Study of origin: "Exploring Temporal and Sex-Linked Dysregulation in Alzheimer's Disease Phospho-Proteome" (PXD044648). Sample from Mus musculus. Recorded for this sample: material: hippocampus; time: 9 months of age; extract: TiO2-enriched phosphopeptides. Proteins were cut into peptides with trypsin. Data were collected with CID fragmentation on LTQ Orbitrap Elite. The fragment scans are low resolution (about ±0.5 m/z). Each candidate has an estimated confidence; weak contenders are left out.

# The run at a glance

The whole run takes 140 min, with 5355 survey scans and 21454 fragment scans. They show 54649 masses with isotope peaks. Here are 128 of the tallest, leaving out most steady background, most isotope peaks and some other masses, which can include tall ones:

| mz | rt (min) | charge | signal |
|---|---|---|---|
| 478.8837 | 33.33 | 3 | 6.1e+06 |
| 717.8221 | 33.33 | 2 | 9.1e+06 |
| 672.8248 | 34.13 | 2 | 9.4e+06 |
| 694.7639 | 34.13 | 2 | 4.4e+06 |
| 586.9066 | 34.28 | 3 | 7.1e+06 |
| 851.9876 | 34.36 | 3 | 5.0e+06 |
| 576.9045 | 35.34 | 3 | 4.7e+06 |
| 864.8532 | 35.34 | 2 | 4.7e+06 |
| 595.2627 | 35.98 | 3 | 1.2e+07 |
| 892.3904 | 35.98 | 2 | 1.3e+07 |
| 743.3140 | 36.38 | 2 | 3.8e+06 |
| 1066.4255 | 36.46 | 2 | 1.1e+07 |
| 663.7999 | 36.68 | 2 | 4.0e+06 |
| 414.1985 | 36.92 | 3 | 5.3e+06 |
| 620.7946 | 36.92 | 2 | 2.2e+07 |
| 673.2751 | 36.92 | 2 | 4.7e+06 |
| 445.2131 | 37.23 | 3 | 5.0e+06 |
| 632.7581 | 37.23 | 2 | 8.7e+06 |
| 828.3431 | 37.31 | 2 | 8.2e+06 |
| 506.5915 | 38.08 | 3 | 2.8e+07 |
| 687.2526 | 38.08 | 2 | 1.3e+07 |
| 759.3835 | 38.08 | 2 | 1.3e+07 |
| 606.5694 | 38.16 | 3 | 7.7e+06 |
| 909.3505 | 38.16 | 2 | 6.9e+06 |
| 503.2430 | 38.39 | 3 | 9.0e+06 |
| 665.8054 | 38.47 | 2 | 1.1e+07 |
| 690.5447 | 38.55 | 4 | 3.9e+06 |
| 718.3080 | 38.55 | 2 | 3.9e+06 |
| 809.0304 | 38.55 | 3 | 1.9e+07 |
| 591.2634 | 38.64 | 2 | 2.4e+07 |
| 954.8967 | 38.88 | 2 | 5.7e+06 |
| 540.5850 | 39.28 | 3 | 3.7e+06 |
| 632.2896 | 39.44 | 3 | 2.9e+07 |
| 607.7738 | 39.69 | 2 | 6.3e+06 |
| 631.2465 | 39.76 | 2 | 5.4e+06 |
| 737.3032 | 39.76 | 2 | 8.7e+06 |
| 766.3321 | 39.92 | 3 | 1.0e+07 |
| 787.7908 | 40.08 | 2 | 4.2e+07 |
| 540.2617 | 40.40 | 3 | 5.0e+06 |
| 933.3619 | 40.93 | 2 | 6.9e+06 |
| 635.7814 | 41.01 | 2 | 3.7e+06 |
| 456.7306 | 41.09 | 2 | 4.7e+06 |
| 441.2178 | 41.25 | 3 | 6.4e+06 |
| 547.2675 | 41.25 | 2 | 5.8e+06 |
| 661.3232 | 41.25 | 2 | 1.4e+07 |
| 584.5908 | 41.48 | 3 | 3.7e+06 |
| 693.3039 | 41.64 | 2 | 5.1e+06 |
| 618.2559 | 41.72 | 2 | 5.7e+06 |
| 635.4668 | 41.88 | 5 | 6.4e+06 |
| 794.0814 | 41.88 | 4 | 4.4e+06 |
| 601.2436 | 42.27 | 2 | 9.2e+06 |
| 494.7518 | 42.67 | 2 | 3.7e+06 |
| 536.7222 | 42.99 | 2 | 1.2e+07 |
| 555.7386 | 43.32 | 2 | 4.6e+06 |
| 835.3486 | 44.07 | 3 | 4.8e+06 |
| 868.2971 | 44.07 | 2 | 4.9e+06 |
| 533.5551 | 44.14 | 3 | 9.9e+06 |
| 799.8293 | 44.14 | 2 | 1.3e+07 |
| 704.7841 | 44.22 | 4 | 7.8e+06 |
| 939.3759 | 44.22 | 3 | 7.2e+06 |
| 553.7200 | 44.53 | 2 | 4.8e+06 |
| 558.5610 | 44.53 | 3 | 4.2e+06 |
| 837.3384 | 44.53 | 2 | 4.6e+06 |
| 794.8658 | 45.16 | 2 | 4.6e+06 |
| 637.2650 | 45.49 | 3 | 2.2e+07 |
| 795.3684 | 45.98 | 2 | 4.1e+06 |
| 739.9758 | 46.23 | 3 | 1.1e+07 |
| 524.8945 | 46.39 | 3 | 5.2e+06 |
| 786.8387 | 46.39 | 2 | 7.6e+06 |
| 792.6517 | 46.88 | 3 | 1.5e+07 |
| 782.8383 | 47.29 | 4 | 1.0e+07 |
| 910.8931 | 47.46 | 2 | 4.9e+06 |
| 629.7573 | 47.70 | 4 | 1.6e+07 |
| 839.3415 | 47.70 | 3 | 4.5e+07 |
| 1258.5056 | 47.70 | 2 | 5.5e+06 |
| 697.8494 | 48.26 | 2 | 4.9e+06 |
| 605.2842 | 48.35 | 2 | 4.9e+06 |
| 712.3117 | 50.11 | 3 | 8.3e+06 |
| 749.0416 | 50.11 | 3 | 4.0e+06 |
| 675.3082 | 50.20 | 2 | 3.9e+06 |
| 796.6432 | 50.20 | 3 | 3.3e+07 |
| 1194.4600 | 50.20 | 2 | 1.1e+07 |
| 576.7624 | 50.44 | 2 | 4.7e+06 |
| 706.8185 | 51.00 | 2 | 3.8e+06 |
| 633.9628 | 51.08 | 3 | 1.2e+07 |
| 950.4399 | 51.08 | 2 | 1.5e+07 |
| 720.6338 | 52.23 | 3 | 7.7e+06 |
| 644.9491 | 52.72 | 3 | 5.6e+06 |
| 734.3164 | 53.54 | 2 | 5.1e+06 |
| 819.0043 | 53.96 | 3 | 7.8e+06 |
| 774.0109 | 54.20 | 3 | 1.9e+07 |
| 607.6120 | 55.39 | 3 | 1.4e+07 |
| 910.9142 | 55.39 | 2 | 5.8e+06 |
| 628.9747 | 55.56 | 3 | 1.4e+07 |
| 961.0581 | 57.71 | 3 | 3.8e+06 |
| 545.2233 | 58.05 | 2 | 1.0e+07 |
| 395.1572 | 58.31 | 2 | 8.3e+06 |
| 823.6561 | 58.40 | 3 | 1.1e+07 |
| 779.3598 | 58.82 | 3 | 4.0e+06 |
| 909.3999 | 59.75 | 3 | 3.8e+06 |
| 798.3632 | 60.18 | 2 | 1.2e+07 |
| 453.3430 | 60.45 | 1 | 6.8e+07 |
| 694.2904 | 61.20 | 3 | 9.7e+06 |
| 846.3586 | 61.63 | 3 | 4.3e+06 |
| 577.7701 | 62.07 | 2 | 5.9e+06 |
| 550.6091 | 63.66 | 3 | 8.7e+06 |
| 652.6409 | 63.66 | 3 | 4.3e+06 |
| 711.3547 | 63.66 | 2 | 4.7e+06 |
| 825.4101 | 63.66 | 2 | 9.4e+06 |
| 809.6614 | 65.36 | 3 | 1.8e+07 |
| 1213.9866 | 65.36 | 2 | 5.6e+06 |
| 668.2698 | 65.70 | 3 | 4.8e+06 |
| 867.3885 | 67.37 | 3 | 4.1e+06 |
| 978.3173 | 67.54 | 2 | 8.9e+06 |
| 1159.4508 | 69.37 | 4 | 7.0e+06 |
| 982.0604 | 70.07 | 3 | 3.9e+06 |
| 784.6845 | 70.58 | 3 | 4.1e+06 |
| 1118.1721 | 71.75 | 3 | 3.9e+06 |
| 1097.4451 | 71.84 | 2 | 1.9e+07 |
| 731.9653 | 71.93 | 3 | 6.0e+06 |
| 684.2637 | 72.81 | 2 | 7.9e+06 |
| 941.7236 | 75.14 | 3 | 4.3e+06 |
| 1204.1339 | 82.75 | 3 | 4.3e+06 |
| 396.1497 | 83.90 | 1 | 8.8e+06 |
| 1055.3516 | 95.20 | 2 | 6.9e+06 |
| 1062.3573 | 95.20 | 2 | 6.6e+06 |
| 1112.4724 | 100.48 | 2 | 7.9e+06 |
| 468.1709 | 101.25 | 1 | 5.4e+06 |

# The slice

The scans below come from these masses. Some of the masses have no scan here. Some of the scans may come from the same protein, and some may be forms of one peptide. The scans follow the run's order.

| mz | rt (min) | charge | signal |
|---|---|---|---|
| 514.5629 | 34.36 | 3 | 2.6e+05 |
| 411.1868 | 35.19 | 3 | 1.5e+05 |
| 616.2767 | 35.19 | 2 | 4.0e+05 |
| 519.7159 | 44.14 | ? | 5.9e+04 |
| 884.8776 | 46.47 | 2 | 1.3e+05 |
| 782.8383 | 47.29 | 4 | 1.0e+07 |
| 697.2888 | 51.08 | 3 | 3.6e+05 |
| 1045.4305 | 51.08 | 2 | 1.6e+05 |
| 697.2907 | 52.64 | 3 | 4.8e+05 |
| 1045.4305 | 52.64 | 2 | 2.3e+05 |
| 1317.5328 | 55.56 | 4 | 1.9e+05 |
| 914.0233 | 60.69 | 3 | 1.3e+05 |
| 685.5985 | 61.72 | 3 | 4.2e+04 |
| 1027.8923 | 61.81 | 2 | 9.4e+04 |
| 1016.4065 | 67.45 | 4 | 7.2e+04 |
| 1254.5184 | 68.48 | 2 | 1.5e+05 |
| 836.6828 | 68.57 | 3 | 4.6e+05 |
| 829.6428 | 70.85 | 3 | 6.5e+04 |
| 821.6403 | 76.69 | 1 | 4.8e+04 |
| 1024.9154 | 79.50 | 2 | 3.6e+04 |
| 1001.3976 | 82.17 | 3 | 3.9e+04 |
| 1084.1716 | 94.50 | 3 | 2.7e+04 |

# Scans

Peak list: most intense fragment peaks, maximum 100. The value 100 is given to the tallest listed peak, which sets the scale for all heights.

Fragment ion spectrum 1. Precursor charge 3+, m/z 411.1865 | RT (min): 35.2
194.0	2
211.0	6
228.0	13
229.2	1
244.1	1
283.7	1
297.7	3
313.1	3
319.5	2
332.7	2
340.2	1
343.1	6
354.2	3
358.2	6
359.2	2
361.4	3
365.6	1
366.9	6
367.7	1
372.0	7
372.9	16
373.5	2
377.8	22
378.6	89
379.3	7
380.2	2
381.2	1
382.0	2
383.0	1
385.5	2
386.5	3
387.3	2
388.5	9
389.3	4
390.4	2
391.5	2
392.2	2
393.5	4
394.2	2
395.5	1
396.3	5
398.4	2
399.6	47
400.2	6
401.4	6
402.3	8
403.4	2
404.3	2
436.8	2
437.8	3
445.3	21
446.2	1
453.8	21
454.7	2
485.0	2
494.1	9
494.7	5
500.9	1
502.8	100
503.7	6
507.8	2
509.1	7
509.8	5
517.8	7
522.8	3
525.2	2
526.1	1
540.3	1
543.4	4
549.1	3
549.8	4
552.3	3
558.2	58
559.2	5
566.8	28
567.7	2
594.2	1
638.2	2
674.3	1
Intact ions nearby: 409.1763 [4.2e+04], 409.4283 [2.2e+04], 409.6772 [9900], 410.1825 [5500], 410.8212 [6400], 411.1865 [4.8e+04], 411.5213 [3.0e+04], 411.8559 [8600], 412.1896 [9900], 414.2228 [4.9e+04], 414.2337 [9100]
Candidates, best first: {"VQDNHLS[Phospho]PNK": 0.99}
Fragment matches: y3+ = 358.2; y4+ = 525.2; y7++ = 445.3; y8++ = 502.8; y9++ = 566.8; b2+ = 228.0; b3+ = 343.1; y8-H3PO4++ = 453.8; y6++ or b7-H3PO4++ = 388.5; precursor-H3PO4+++ = 378.6; y3+ M+1 = 359.2

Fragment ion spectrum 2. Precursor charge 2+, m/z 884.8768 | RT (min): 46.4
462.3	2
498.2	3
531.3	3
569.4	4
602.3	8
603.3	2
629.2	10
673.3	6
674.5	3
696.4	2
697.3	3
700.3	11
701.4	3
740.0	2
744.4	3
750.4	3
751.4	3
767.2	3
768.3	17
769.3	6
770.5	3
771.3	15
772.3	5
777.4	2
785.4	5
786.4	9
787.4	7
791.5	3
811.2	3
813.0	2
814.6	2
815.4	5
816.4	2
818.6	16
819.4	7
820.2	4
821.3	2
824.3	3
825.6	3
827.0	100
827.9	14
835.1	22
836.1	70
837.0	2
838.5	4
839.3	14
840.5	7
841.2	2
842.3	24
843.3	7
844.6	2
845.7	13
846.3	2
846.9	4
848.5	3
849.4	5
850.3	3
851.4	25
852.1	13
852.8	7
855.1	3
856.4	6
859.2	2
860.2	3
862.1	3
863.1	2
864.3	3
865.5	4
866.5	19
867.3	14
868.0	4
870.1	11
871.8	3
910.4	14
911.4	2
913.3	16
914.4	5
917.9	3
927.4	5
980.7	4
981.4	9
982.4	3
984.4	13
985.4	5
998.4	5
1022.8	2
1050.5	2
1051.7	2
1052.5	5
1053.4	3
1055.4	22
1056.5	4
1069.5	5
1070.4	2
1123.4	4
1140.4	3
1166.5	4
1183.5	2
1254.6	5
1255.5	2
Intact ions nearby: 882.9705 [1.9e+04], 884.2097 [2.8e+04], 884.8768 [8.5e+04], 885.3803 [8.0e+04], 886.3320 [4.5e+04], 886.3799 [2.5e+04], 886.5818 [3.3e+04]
Candidates, best first: {"QQEEAQAAAAAAS[Phospho]AESR": 0.80, "QQEEAQAAAAAASAES[Phospho]R": 0.20}
The site of the modification is ambiguous.
Fragment matches, assuming the first: y4+ = 462.3; y5+ = 629.2; y6+ = 700.3; y7+ = 771.3; y8+ = 842.3; y9+ = 913.3; y10+ = 984.4; y11+ = 1055.4; y12+ = 1183.5; y13+ = 1254.6; b8+ = 856.4; b9+ = 927.4; b10+ = 998.4; b11+ = 1069.5; b12+ = 1140.4; y5-H3PO4+ = 531.3; y6-H3PO4+ = 602.3; y7-H3PO4+ = 673.3; y8-H3PO4+ = 744.4; y8-H2O+ = 824.3; y9-H3PO4+ = 815.4; y12-NH3+ = 1166.5; b4-NH3+ = 498.2; b6-NH3+ = 697.3; b7-H2O+ = 767.2; b7-NH3+ = 768.3; b8-NH3+ = 839.3; b9-NH3+ = 910.4; b10-NH3+ = 981.4; b11-NH3+ = 1052.5; precursor-H3PO4++ = 836.1; y6-H3PO4+ M+1 = 603.3; y7-H3PO4+ M+1 = 674.5; y6+ M+1 = 701.4; b7-NH3+ M+1 = 769.3; y7+ M+1 = 772.3; y9-H3PO4+ M+1 = 816.4; b8-NH3+ M+1 = 840.5; y8+ M+1 = 843.3; b9-NH3+ M+1 = 911.4; y9+ M+1 = 914.4; b10-NH3+ M+1 = 982.4; y10+ M+1 = 985.4; b11-NH3+ M+1 = 1053.4; y11+ M+1 = 1056.5; b11+ M+1 = 1070.4; y13+ M+1 = 1255.5

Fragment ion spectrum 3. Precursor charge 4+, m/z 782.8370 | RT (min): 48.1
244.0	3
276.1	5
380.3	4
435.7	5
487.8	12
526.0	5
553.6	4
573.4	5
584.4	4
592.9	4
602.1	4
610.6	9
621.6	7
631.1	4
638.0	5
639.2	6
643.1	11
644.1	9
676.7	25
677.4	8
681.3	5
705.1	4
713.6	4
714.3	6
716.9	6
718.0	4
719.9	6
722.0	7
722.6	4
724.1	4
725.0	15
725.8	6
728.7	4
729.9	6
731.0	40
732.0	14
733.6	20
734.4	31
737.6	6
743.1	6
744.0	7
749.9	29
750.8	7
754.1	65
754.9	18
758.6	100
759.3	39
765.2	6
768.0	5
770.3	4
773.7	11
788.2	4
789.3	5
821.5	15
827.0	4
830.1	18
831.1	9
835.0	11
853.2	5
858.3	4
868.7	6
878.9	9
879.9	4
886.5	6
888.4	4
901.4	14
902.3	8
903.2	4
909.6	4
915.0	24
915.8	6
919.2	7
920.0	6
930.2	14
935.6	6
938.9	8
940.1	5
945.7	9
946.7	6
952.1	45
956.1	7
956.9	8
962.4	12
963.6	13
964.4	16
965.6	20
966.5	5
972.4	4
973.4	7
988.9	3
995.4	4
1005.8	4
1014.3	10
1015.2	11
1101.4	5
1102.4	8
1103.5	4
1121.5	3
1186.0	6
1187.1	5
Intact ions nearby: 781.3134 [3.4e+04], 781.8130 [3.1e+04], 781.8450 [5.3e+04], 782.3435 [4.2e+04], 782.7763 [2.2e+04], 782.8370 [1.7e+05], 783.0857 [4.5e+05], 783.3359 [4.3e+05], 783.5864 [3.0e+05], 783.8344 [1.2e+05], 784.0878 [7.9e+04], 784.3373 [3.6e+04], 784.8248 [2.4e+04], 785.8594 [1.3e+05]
Candidates, best first: no reliable match

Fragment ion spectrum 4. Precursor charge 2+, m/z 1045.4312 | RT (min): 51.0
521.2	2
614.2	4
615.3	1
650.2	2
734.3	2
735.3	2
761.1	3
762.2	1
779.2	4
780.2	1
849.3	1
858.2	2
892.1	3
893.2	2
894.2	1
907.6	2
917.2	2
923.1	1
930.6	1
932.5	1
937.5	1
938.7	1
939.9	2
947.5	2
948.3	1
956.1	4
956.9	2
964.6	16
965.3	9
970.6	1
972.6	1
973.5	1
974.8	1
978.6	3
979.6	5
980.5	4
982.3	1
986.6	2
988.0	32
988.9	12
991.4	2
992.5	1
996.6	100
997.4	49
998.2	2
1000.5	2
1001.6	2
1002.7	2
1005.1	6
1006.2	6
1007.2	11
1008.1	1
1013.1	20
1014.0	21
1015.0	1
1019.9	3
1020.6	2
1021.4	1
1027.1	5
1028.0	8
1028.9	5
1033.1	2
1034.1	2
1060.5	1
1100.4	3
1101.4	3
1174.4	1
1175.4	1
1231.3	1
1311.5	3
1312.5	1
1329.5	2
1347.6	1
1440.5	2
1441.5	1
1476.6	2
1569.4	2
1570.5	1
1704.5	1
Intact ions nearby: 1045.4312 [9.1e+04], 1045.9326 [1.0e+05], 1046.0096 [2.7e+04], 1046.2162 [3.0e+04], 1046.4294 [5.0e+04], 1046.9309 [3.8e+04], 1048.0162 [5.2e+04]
Candidates, best first: {"NRDVEM[Oxidation]GNS[Phospho]VIEENEMK": 0.99}
Fragment matches: y4+ = 521.2; y6+ = 779.2; y7+ = 892.1; y16++ = 988.0; b5+ = 614.2; y9-H3PO4+ = 1060.5; b9-H3PO4+ = 1001.6; b10-H3PO4+ = 1100.4; precursor-H3PO4++ = 996.6; b5+ M+1 = 615.3; y6+ M+1 = 780.2; y7+ M+1 = 893.2; b9-H3PO4+ M+1 = 1002.7; b10-H3PO4+ M+1 = 1101.4

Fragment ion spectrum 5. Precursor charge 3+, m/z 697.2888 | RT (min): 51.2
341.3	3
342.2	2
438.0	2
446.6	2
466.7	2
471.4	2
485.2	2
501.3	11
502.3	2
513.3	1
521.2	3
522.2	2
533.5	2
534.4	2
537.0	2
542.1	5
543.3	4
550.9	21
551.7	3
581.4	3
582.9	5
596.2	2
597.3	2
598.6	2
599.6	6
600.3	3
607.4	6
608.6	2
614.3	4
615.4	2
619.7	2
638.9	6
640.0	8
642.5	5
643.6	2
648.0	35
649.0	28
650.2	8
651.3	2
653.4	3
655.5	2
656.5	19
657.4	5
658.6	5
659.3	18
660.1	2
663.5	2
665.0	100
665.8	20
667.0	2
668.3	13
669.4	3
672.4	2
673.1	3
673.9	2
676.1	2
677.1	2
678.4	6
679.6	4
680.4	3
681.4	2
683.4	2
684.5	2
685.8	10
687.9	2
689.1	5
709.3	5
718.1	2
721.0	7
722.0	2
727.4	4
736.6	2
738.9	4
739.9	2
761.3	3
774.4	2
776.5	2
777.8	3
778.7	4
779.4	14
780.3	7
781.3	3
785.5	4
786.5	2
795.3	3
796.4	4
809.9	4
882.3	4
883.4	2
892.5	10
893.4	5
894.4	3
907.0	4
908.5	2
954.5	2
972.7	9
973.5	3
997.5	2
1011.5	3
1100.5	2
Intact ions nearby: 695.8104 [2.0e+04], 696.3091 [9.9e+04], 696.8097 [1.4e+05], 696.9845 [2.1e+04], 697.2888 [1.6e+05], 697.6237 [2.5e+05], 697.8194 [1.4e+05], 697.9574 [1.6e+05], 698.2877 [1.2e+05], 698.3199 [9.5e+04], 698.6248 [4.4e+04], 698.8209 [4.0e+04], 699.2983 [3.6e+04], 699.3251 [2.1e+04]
Same neutral mass as scan 4, in a different charge state and at about the same time. Shared peaks include scan 4's b5+, y4+, y6+ and y7+.
Candidates, best first: {"NRDVEM[Oxidation]GNS[Phospho]VIEENEMK": 0.99}
Fragment matches: y4+ = 521.2; y5+ = 650.2; y6+ = 779.4; y7+ = 892.5; y16+++ = 659.3; b4+ = 485.2; b5+ = 614.3; b16++ = 972.7; b9-H3PO4++ = 501.3; b10-H3PO4+ = 1100.5; b11-H3PO4++ = 607.4; b11++ or y11-H2O++ = 656.5; precursor-H3PO4+++ = 665.0; b5+ M+1 = 615.4; y5+ M+1 = 651.3; y6+ M+1 = 780.3; y7+ M+1 = 893.4

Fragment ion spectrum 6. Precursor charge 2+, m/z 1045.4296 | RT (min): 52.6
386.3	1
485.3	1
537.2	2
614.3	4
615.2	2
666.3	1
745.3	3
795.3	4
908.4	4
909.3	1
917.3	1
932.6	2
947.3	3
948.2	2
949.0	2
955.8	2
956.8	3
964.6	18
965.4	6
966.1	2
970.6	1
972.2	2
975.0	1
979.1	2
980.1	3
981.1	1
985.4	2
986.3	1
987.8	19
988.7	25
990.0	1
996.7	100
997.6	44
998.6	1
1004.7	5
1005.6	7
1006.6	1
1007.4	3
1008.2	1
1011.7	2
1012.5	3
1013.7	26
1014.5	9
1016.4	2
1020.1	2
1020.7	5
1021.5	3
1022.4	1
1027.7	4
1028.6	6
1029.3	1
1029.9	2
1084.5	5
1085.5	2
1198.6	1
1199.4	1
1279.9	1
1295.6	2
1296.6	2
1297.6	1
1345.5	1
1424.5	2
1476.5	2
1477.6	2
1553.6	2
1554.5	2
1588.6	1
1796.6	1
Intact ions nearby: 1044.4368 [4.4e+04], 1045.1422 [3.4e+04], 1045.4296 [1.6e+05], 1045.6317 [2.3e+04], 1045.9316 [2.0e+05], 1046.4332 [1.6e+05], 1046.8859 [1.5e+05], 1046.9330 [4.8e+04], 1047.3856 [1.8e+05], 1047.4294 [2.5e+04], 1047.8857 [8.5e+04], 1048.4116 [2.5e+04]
Candidates, best first: {"NRDVEMGNS[Phospho]VIEENEM[Oxidation]K": 0.99}
Fragment matches: y4+ = 537.2; y5+ = 666.3; y6+ = 795.3; y7+ = 908.4; y8+ = 1007.4; y16++ = 988.7; b5+ = 614.3; b6+ = 745.3; b11+ = 1295.6; b13+ = 1553.6; b9-H3PO4+ = 985.4; b10-H3PO4+ = 1084.5; precursor-H3PO4++ = 996.7; b5+ M+1 = 615.2; y7+ M+1 = 909.3; b9-H3PO4+ M+1 = 986.3; y8+ M+1 = 1008.2; b10-H3PO4+ M+1 = 1085.5; b11+ M+1 = 1296.6; b13+ M+1 = 1554.5

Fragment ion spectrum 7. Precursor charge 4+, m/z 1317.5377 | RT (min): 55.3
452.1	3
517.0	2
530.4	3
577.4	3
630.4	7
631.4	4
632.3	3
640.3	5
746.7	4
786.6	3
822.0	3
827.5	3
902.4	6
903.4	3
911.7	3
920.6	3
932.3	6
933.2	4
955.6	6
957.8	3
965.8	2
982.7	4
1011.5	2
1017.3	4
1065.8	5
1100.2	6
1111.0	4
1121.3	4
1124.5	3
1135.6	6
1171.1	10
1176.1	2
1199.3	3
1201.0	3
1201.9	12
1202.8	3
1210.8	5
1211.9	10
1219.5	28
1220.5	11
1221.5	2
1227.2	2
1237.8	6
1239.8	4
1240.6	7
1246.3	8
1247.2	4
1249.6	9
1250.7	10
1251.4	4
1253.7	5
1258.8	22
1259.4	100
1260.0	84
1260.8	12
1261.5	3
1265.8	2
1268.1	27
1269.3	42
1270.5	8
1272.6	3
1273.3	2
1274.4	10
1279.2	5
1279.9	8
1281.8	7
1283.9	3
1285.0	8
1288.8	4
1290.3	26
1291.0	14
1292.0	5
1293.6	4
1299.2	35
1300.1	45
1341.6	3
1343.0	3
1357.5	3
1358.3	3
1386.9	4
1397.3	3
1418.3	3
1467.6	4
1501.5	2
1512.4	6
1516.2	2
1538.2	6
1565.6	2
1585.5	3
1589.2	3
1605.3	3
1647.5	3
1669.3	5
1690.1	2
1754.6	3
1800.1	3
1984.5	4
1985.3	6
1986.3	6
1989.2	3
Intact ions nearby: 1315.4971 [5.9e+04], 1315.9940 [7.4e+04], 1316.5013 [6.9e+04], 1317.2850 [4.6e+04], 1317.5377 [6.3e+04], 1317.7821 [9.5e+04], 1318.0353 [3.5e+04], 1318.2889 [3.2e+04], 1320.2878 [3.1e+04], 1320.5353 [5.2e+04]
Candidates, best first: unassigned

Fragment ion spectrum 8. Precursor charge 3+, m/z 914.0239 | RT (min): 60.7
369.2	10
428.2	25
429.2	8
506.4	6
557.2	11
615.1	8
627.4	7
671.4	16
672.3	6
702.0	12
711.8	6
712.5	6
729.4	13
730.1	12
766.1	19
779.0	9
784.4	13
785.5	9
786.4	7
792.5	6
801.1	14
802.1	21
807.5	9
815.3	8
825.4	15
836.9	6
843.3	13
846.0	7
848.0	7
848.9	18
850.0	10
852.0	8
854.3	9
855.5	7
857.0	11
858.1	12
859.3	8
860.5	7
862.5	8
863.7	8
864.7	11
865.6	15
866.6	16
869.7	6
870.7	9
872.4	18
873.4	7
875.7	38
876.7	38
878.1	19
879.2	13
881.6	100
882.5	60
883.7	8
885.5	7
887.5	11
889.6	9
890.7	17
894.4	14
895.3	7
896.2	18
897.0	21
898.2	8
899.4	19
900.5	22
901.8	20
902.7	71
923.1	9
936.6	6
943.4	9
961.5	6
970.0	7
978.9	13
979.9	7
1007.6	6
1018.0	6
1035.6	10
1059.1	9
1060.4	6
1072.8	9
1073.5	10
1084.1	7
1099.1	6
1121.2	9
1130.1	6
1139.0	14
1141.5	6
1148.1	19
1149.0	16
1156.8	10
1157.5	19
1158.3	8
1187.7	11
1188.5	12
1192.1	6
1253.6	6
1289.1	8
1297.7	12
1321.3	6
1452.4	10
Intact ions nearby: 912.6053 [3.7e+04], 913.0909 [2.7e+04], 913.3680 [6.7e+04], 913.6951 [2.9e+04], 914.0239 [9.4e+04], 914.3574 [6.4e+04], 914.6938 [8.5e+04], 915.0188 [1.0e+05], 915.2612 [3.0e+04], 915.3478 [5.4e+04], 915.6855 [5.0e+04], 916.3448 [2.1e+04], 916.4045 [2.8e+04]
Candidates, best first: {"EKS[Phospho]SDDTT[Phospho]DAQMDEQDLNEPLAK": 0.30, "EKSS[Phospho]DDTT[Phospho]DAQMDEQDLNEPLAK": 0.25, "EKS[Phospho]S[Phospho]DDTTDAQMDEQDLNEPLAK": 0.20, "EKS[Phospho]SDDT[Phospho]TDAQMDEQDLNEPLAK": 0.10}
The site of the modification is ambiguous.
Fragment matches, assuming the first: y4+ = 428.2; y5+ = 557.2; y6+ = 671.4; y7+ = 784.4; y8+ = 899.4; y12++ = 702.0; y13++ = 766.1; b7+ = 843.3; b16++ = 978.9; b17++ = 1035.6; b22++ = 1297.7; y16-H3PO4++ = 900.5; b11-NH3+ = 1321.3; b15-H3PO4++ = 872.4; precursor-H3PO4+++ = 881.6; y4+ M+1 = 429.2; y6+ M+1 = 672.3

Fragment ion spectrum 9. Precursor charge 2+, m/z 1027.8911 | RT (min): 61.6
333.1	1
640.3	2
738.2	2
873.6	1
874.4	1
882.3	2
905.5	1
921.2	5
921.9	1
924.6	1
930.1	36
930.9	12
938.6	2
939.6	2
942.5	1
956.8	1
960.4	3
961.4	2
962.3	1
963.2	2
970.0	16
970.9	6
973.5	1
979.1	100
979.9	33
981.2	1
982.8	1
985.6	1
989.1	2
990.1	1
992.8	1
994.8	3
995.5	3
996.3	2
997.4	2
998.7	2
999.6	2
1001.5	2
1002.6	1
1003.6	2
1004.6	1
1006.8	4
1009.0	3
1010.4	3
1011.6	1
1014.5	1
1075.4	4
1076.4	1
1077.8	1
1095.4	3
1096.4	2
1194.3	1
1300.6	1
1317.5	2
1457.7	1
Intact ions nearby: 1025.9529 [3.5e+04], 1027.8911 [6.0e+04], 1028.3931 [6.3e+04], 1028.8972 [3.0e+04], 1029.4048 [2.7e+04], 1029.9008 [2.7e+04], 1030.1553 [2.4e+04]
Candidates, best first: {"LPMGSQC[Carbamidomethyl]SVDLES[Phospho]AS[Phospho]GEK": 0.90}
Fragment matches: y3+ = 333.1; y6+ = 738.2; y9+ = 1095.4; b9+ = 960.4; b10+ = 1075.4; b12+ = 1317.5; y6-H3PO4+ = 640.3; y8-H3PO4+ = 882.3; y9-H3PO4+ = 997.4; y10-H3PO4+ = 1096.4; precursor-H3PO4++ = 979.1; b9+ M+1 = 961.4; b10+ M+1 = 1076.4

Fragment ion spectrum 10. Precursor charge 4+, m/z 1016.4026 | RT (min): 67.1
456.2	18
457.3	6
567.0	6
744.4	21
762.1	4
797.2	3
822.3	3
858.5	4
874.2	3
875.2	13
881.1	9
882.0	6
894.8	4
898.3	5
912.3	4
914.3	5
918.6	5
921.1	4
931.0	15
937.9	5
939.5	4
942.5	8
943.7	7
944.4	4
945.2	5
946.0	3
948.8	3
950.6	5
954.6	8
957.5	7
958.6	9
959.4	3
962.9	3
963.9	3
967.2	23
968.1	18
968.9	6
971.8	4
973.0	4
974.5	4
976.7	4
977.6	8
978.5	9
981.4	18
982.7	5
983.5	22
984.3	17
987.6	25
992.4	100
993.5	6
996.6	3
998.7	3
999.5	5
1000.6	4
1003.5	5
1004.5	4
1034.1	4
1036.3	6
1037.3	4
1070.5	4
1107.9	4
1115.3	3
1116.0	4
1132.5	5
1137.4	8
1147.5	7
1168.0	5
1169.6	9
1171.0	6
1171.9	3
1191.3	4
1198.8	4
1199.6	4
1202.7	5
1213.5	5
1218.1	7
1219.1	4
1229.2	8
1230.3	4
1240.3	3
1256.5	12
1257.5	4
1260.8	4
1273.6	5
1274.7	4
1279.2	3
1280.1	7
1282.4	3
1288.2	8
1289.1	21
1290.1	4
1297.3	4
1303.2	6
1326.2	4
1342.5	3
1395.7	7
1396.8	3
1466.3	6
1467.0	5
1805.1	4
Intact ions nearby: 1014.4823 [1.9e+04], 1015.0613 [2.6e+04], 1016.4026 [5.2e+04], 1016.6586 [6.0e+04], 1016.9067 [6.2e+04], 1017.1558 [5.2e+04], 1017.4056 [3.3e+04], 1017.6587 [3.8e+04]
Candidates, best first: {"VVETQWDVSSAAS[Phospho]PES[Phospho]PEEC[Carbamidomethyl]ARPEEPAS[Phospho]PEDPPSR": 0.85}
Fragment matches: y4+ = 456.2; y10+ = 1132.5; y22+++ = 875.2; y23++ = 1395.7; y23+++ = 931.0; y24+++ = 954.6; y25+++ = 978.5; y30+++ = 1169.6; b7+ = 858.5; b8+ = 957.5; b11+ = 1202.7; b12+ = 1273.6; b8-H2O+ = 939.5; b12-NH3+ = 1256.5; b18-H3PO4++ = 981.4; b23-H3PO4++ = 1288.2; y13++ or y19+++ = 744.4; precursor-H3PO4++++ = 992.4; y4+ M+1 = 457.3; b12-NH3+ M+1 = 1257.5; b12+ M+1 = 1274.7

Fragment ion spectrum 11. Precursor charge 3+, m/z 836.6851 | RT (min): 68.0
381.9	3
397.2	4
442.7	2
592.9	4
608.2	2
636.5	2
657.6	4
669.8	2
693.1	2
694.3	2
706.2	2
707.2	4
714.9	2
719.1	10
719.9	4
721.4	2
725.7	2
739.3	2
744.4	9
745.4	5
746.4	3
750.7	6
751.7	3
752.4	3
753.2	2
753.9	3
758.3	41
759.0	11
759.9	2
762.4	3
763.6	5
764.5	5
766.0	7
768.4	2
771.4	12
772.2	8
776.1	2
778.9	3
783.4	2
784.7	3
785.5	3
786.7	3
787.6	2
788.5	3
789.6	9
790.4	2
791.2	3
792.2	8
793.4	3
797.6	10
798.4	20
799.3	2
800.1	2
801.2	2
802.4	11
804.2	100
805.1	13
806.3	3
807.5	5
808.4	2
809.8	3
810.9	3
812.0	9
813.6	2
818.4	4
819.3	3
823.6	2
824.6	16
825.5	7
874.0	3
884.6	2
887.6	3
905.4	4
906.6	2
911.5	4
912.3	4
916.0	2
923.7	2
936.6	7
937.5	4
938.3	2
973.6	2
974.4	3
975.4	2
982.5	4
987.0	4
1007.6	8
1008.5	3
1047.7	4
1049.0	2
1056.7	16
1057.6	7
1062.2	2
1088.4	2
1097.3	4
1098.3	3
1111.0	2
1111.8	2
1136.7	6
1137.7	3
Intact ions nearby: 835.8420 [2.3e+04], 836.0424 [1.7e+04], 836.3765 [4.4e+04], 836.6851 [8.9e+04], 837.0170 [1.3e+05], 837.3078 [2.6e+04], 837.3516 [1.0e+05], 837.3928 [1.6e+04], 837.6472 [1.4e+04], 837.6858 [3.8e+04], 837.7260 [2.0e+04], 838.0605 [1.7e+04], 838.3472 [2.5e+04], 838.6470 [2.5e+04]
Candidates, best first: {"SKT[Phospho]PPSNLS[Phospho]PIEDAS[Phospho]PTEELR": 0.35, "S[Phospho]KTPPSNLS[Phospho]PIEDAS[Phospho]PTEELR": 0.35, "SKT[Phospho]PPSNLS[Phospho]PIEDASPT[Phospho]EELR": 0.10, "S[Phospho]KTPPSNLS[Phospho]PIEDASPT[Phospho]EELR": 0.10}
The site of the modification is ambiguous.
Fragment matches, assuming the first: y6+ = 744.4; y7+ = 911.5; y8+ = 982.5; y12++ = 719.1; y13++ = 802.4; y18++ = 1056.7; b3+ = 397.2; b8+ = 905.4; y18-H3PO4++ = 1007.6; b8-H3PO4+ = 807.5; b9-H3PO4+ = 974.4; b11-H3PO4++ = 592.9; b13-H3PO4++ = 714.9; b19-H3PO4++ = 1062.2; precursor-H3PO4+++ = 804.2; y6+ M+1 = 745.4; b8-H3PO4+ M+1 = 808.4; b8+ M+1 = 906.6; b9-H3PO4+ M+1 = 975.4

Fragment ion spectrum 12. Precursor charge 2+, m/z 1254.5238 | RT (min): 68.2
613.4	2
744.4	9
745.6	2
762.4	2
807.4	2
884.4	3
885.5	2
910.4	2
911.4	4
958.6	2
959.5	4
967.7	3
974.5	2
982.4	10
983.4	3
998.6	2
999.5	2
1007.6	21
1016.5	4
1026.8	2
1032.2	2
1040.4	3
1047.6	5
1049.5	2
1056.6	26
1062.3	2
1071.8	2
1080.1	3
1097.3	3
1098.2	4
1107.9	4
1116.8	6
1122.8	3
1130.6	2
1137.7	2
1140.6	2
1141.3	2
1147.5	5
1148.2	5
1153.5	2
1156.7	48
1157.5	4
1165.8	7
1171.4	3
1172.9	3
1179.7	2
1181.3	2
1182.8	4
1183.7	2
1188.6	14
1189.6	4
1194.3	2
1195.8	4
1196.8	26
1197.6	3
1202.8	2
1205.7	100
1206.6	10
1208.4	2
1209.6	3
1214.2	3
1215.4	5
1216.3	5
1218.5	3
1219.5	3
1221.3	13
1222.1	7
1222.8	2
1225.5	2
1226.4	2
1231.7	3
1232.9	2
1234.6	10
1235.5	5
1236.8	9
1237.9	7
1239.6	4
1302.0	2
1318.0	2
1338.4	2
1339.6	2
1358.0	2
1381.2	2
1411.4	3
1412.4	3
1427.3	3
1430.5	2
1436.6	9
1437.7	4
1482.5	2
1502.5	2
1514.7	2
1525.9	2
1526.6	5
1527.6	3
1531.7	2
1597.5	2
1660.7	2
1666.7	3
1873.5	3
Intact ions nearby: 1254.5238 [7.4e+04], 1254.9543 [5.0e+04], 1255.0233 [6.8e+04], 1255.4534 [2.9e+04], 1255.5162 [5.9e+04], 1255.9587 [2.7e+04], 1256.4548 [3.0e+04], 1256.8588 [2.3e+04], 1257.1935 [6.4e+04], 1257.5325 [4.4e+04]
Candidates, best first: {"SKT[Phospho]PPSNLS[Phospho]PIEDAS[Phospho]PTEELR": 0.45, "S[Phospho]KTPPSNLS[Phospho]PIEDAS[Phospho]PTEELR": 0.35, "SKT[Phospho]PPS[Phospho]NLSPIEDAS[Phospho]PTEELR": 0.05}
The site of the modification is ambiguous.
Fragment matches, assuming the first: y6+ = 744.4; y7+ = 911.4; y8+ = 982.4; y11+ = 1339.6; y12+ = 1436.6; y18++ = 1056.6; b13+ = 1526.6; b14+ = 1597.5; y8-H3PO4+ = 884.4; y9-H3PO4+ = 999.5; y10-H2O+ = 1208.4; y18-H3PO4++ = 1007.6; b8-H3PO4+ = 807.4; b9-H3PO4+ = 974.5; b15-H3PO4+ = 1666.7; precursor-H3PO4++ = 1205.7; y6+ M+1 = 745.6; y8-H3PO4+ M+1 = 885.5; y8+ M+1 = 983.4; y12+ M+1 = 1437.7; b13+ M+1 = 1527.6

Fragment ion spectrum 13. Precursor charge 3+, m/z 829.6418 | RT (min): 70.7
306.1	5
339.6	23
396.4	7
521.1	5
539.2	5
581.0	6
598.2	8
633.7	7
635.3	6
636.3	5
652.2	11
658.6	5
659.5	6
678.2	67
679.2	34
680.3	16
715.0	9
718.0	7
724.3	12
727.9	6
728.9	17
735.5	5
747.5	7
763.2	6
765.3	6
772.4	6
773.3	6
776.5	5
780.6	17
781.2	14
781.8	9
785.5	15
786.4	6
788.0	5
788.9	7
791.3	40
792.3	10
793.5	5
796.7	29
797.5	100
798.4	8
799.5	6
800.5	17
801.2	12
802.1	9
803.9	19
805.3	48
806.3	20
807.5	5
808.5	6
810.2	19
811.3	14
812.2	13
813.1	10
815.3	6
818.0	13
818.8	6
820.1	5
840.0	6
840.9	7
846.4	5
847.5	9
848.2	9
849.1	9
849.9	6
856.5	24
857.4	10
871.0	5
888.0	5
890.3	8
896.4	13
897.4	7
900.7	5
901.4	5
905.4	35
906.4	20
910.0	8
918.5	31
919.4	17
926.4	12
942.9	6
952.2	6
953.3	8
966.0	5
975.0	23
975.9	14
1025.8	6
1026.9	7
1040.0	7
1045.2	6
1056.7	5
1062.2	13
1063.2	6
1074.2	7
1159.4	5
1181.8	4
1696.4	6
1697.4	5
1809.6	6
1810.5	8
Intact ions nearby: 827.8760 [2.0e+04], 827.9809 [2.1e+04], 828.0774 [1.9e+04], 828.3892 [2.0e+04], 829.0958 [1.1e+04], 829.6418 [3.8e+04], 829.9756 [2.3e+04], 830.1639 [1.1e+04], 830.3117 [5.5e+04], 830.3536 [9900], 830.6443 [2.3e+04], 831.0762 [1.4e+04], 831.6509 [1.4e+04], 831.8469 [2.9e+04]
Candidates, best first: {"SNSSYLGSDEMGS[Phospho]GDELPC[Carbamidomethyl]DMR": 0.90, "SNSSYLGS[Phospho]DEMGSGDELPC[Carbamidomethyl]DMR": 0.05}
The site of the modification is ambiguous.
Fragment matches, assuming the first: y2+ = 306.1; y5+ = 678.2; y5++ = 339.6; y6+ = 791.3; y6++ = 396.4; y12++ = 724.3; y13++ = 788.9; y14++ = 846.4; y15++ = 890.3; y16++ = 918.5; y17++ = 975.0; b5+ = 539.2; b6+ = 652.2; b16+ = 1696.4; b16++ = 849.1; b17+ = 1809.6; b17++ = 905.4; y6-H2O+ = 773.3; y15-H3PO4++ = 840.9; b6-NH3+ = 635.3; b15-H3PO4++ = 735.5; b17-H3PO4++ = 856.5; b17-H2O++ = 896.4; y5+ M+1 = 679.2; y6+ M+1 = 792.3; b16+ M+1 = 1697.4; b17+ M+1 = 1810.5

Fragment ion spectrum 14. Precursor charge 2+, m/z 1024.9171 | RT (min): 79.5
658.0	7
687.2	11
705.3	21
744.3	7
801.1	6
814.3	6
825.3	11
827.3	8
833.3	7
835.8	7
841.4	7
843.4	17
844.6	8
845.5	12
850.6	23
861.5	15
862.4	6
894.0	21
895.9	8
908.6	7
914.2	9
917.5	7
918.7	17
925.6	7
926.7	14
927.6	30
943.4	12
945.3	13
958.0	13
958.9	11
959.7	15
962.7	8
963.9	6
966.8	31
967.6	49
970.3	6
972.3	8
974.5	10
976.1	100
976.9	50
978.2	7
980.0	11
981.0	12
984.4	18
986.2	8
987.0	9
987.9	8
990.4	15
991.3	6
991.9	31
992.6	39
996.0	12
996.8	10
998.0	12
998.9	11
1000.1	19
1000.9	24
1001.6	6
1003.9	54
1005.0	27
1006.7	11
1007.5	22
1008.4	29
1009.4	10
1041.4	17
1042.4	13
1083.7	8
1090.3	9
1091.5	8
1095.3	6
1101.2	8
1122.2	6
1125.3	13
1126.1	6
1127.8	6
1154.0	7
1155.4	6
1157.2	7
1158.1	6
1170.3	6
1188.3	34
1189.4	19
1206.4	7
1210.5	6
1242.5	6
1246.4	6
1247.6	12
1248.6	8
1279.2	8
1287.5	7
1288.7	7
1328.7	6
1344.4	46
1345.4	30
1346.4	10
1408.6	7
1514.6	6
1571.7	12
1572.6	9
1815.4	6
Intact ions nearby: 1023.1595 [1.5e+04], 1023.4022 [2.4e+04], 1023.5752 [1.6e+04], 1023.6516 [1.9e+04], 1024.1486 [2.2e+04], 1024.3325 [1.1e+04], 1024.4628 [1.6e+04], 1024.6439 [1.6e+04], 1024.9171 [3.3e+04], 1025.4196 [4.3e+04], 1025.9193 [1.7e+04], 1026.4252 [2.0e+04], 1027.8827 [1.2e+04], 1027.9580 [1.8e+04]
Candidates, best first: {"DFSGAGGIGVFSES[Phospho]SS[Phospho]VASK": 0.25, "DFSGAGGIGVFSES[Phospho]SSVAS[Phospho]K": 0.20, "DFSGAGGIGVFSES[Phospho]S[Phospho]SVASK": 0.20, "DFSGAGGIGVFSESS[Phospho]S[Phospho]VASK": 0.10}
The site of the modification is ambiguous.
Fragment matches, assuming the first: y7+ = 825.3; y9+ = 1041.4; y10+ = 1188.3; y11+ = 1287.5; y12+ = 1344.4; y14+ = 1514.6; y15+ = 1571.7; y17++ = 850.6; y18++ = 894.0; y19++ = 967.6; b8+ = 705.3; b10+ = 861.5; b11+ = 1008.4; b12+ = 1095.3; y9-H3PO4+ = 943.4; y10-H3PO4+ = 1090.3; y10-H2O+ = 1170.3; y12-H3PO4+ = 1246.4; b8-H2O+ = 687.2; b9-H2O+ = 744.3; b10-H2O+ = 843.4; b11-H2O+ = 990.4; b13-H2O+ = 1206.4; a10+ = 833.3; precursor-H3PO4++ = 976.1; b10-H2O+ M+1 = 844.6; b10+ M+1 = 862.4; b11-H2O+ M+1 = 991.3; b11+ M+1 = 1009.4; y9+ M+1 = 1042.4; y12+ M+1 = 1345.4; y15+ M+1 = 1572.6

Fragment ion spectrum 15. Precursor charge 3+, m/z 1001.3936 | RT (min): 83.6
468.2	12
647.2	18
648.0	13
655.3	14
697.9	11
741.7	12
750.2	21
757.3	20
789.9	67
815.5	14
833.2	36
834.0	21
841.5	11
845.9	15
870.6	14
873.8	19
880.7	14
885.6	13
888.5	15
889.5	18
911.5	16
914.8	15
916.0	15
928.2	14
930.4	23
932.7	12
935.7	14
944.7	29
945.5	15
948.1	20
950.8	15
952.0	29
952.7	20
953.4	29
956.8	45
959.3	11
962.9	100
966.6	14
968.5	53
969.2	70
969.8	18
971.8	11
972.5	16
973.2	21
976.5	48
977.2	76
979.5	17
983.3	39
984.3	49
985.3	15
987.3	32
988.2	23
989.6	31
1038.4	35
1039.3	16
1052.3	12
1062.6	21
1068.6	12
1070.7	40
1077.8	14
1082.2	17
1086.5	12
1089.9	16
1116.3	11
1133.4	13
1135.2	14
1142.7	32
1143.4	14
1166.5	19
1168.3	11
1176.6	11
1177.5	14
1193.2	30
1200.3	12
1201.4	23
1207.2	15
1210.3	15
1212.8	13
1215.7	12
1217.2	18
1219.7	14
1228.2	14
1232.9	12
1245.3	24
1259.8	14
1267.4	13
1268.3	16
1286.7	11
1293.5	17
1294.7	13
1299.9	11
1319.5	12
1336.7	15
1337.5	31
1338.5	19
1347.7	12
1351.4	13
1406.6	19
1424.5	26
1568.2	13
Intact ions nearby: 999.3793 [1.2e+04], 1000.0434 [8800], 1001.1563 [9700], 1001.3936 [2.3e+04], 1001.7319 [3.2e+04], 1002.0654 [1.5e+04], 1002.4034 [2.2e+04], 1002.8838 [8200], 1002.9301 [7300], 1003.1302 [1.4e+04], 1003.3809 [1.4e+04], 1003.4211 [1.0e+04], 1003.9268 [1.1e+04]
Candidates, best first: {"GYSYFTGSS[Phospho]PPLSPSTPSES[Phospho]PTFS[Phospho]PGK": 0.70, "GYSYFTGSS[Phospho]PPLSPSTPS[Phospho]ESPTFS[Phospho]PGK": 0.05, "GYSYFTGSS[Phospho]PPLSPSTPS[Phospho]ES[Phospho]PTFSPGK": 0.05}
The site of the modification is ambiguous.
Fragment matches, assuming the first: y4+ = 468.2; y11+ = 1293.5; y14++ = 789.9; y15++ = 833.2; y18++ = 987.3; y19++ = 1070.7; y21++ = 1142.7; y22++ = 1193.2; b12+ = 1337.5; b13+ = 1424.5; b23++ = 1268.3; b19-H3PO4++ = 962.9; b25-H3PO4++ or b24++ = 1351.4; precursor-H3PO4+++ = 969.2; b12+ M+1 = 1338.5

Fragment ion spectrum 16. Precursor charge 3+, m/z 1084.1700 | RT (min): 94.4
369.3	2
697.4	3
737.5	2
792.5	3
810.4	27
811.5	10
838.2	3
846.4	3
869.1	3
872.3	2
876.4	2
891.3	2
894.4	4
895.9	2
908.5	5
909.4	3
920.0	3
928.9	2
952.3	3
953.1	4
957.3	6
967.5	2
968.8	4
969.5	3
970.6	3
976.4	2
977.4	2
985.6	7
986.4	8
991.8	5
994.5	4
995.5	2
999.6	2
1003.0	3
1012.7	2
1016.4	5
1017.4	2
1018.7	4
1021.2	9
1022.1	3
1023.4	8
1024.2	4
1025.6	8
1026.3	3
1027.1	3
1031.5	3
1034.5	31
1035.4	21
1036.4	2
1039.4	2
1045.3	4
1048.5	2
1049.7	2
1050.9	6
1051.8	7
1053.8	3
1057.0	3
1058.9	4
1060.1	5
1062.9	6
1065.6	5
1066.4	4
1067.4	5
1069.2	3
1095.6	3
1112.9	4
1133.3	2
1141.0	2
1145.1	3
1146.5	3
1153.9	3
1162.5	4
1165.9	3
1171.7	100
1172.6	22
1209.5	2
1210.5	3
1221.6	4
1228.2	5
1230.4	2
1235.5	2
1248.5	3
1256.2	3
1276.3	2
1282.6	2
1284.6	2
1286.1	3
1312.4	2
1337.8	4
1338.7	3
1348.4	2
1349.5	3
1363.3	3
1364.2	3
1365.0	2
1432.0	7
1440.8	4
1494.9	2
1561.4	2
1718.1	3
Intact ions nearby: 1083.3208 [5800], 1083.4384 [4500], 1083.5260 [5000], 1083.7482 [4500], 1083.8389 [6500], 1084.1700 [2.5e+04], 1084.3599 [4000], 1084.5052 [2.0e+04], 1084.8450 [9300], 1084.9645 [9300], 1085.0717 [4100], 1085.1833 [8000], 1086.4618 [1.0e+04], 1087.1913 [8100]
Candidates, best first: {"LGGSAES[Phospho]LIPGFQPTQGDAFTTPSFSAGTAEK isolated at M+1": 0.50, "LGGS[Phospho]AESLIPGFQPTQGDAFTTPSFSAGTAEK isolated at M+1": 0.35}
The site of the modification is ambiguous.
Fragment matches, assuming the first: y8+ = 810.4; y10+ = 994.5; y11+ = 1095.6; y20++ = 1021.2; y23++ = 1171.7; y24++ = 1228.2; b12+ = 1209.5; b8-H3PO4+ = 697.4; a11+ = 1034.5; y8+ M+1 = 811.5; y10+ M+1 = 995.5

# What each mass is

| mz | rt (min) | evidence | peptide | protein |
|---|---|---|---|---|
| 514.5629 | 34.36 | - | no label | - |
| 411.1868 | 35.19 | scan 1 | VQDNHLS[Phospho]PNK | Kcnb1 |
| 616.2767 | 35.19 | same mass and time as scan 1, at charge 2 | VQDNHLS[Phospho]PNK | Kcnb1 |
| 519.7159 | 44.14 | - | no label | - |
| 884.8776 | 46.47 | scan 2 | QQEEAQAAAAAAS[Phospho]AESR (site uncertain) | Scn2a |
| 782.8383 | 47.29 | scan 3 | no label | - |
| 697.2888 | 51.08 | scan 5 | NRDVEM[Oxidation]GNS[Phospho]VIEENEMK | Slc1a3 |
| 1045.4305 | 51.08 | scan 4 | NRDVEM[Oxidation]GNS[Phospho]VIEENEMK | Slc1a3 |
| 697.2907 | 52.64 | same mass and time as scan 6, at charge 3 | NRDVEMGNS[Phospho]VIEENEM[Oxidation]K | Slc1a3 |
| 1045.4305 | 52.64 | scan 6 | NRDVEMGNS[Phospho]VIEENEM[Oxidation]K | Slc1a3 |
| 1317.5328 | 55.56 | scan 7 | no label | - |
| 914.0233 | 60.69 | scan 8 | EKS[Phospho]SDDTT[Phospho]DAQMDEQDLNEPLAK (site uncertain) | Slmap |
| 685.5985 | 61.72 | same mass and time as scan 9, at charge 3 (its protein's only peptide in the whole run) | LPMGSQC[Carbamidomethyl]SVDLES[Phospho]AS[Phospho]GEK | Tnc (rests on one peptide) |
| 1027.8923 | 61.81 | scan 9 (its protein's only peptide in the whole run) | LPMGSQC[Carbamidomethyl]SVDLES[Phospho]AS[Phospho]GEK | Tnc (rests on one peptide) |
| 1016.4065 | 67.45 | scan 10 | VVETQWDVSSAAS[Phospho]PES[Phospho]PEEC[Carbamidomethyl]ARPEEPAS[Phospho]PEDPPSR | Kbtbd11 |
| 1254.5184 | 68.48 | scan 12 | SKT[Phospho]PPSNLS[Phospho]PIEDAS[Phospho]PTEELR (site uncertain) | Bsn |
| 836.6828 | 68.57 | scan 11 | SKT[Phospho]PPSNLS[Phospho]PIEDAS[Phospho]PTEELR (site uncertain) | Bsn |
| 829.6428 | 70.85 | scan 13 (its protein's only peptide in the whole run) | SNSSYLGSDEMGS[Phospho]GDELPC[Carbamidomethyl]DMR (site uncertain) | Prex1 (rests on one peptide) |
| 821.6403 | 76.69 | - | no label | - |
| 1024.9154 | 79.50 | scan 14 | DFSGAGGIGVFSES[Phospho]SS[Phospho]VASK (only a guess) | Scn2a, if the peptide is right |
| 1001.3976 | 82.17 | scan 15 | GYSYFTGSS[Phospho]PPLSPSTPSES[Phospho]PTFS[Phospho]PGK (site uncertain) | Bsn |
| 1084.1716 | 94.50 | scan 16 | LGGSAES[Phospho]LIPGFQPTQGDAFTTPSFSAGTAEK isolated at M+1 (site uncertain) | Aak1 |

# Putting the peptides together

- Scans 11, 12 and 15: 2 peptides of Protein bassoon (Bsn, O88737). These scans cover residues 1100-1120 and 1474-1500 of its 3942 residues.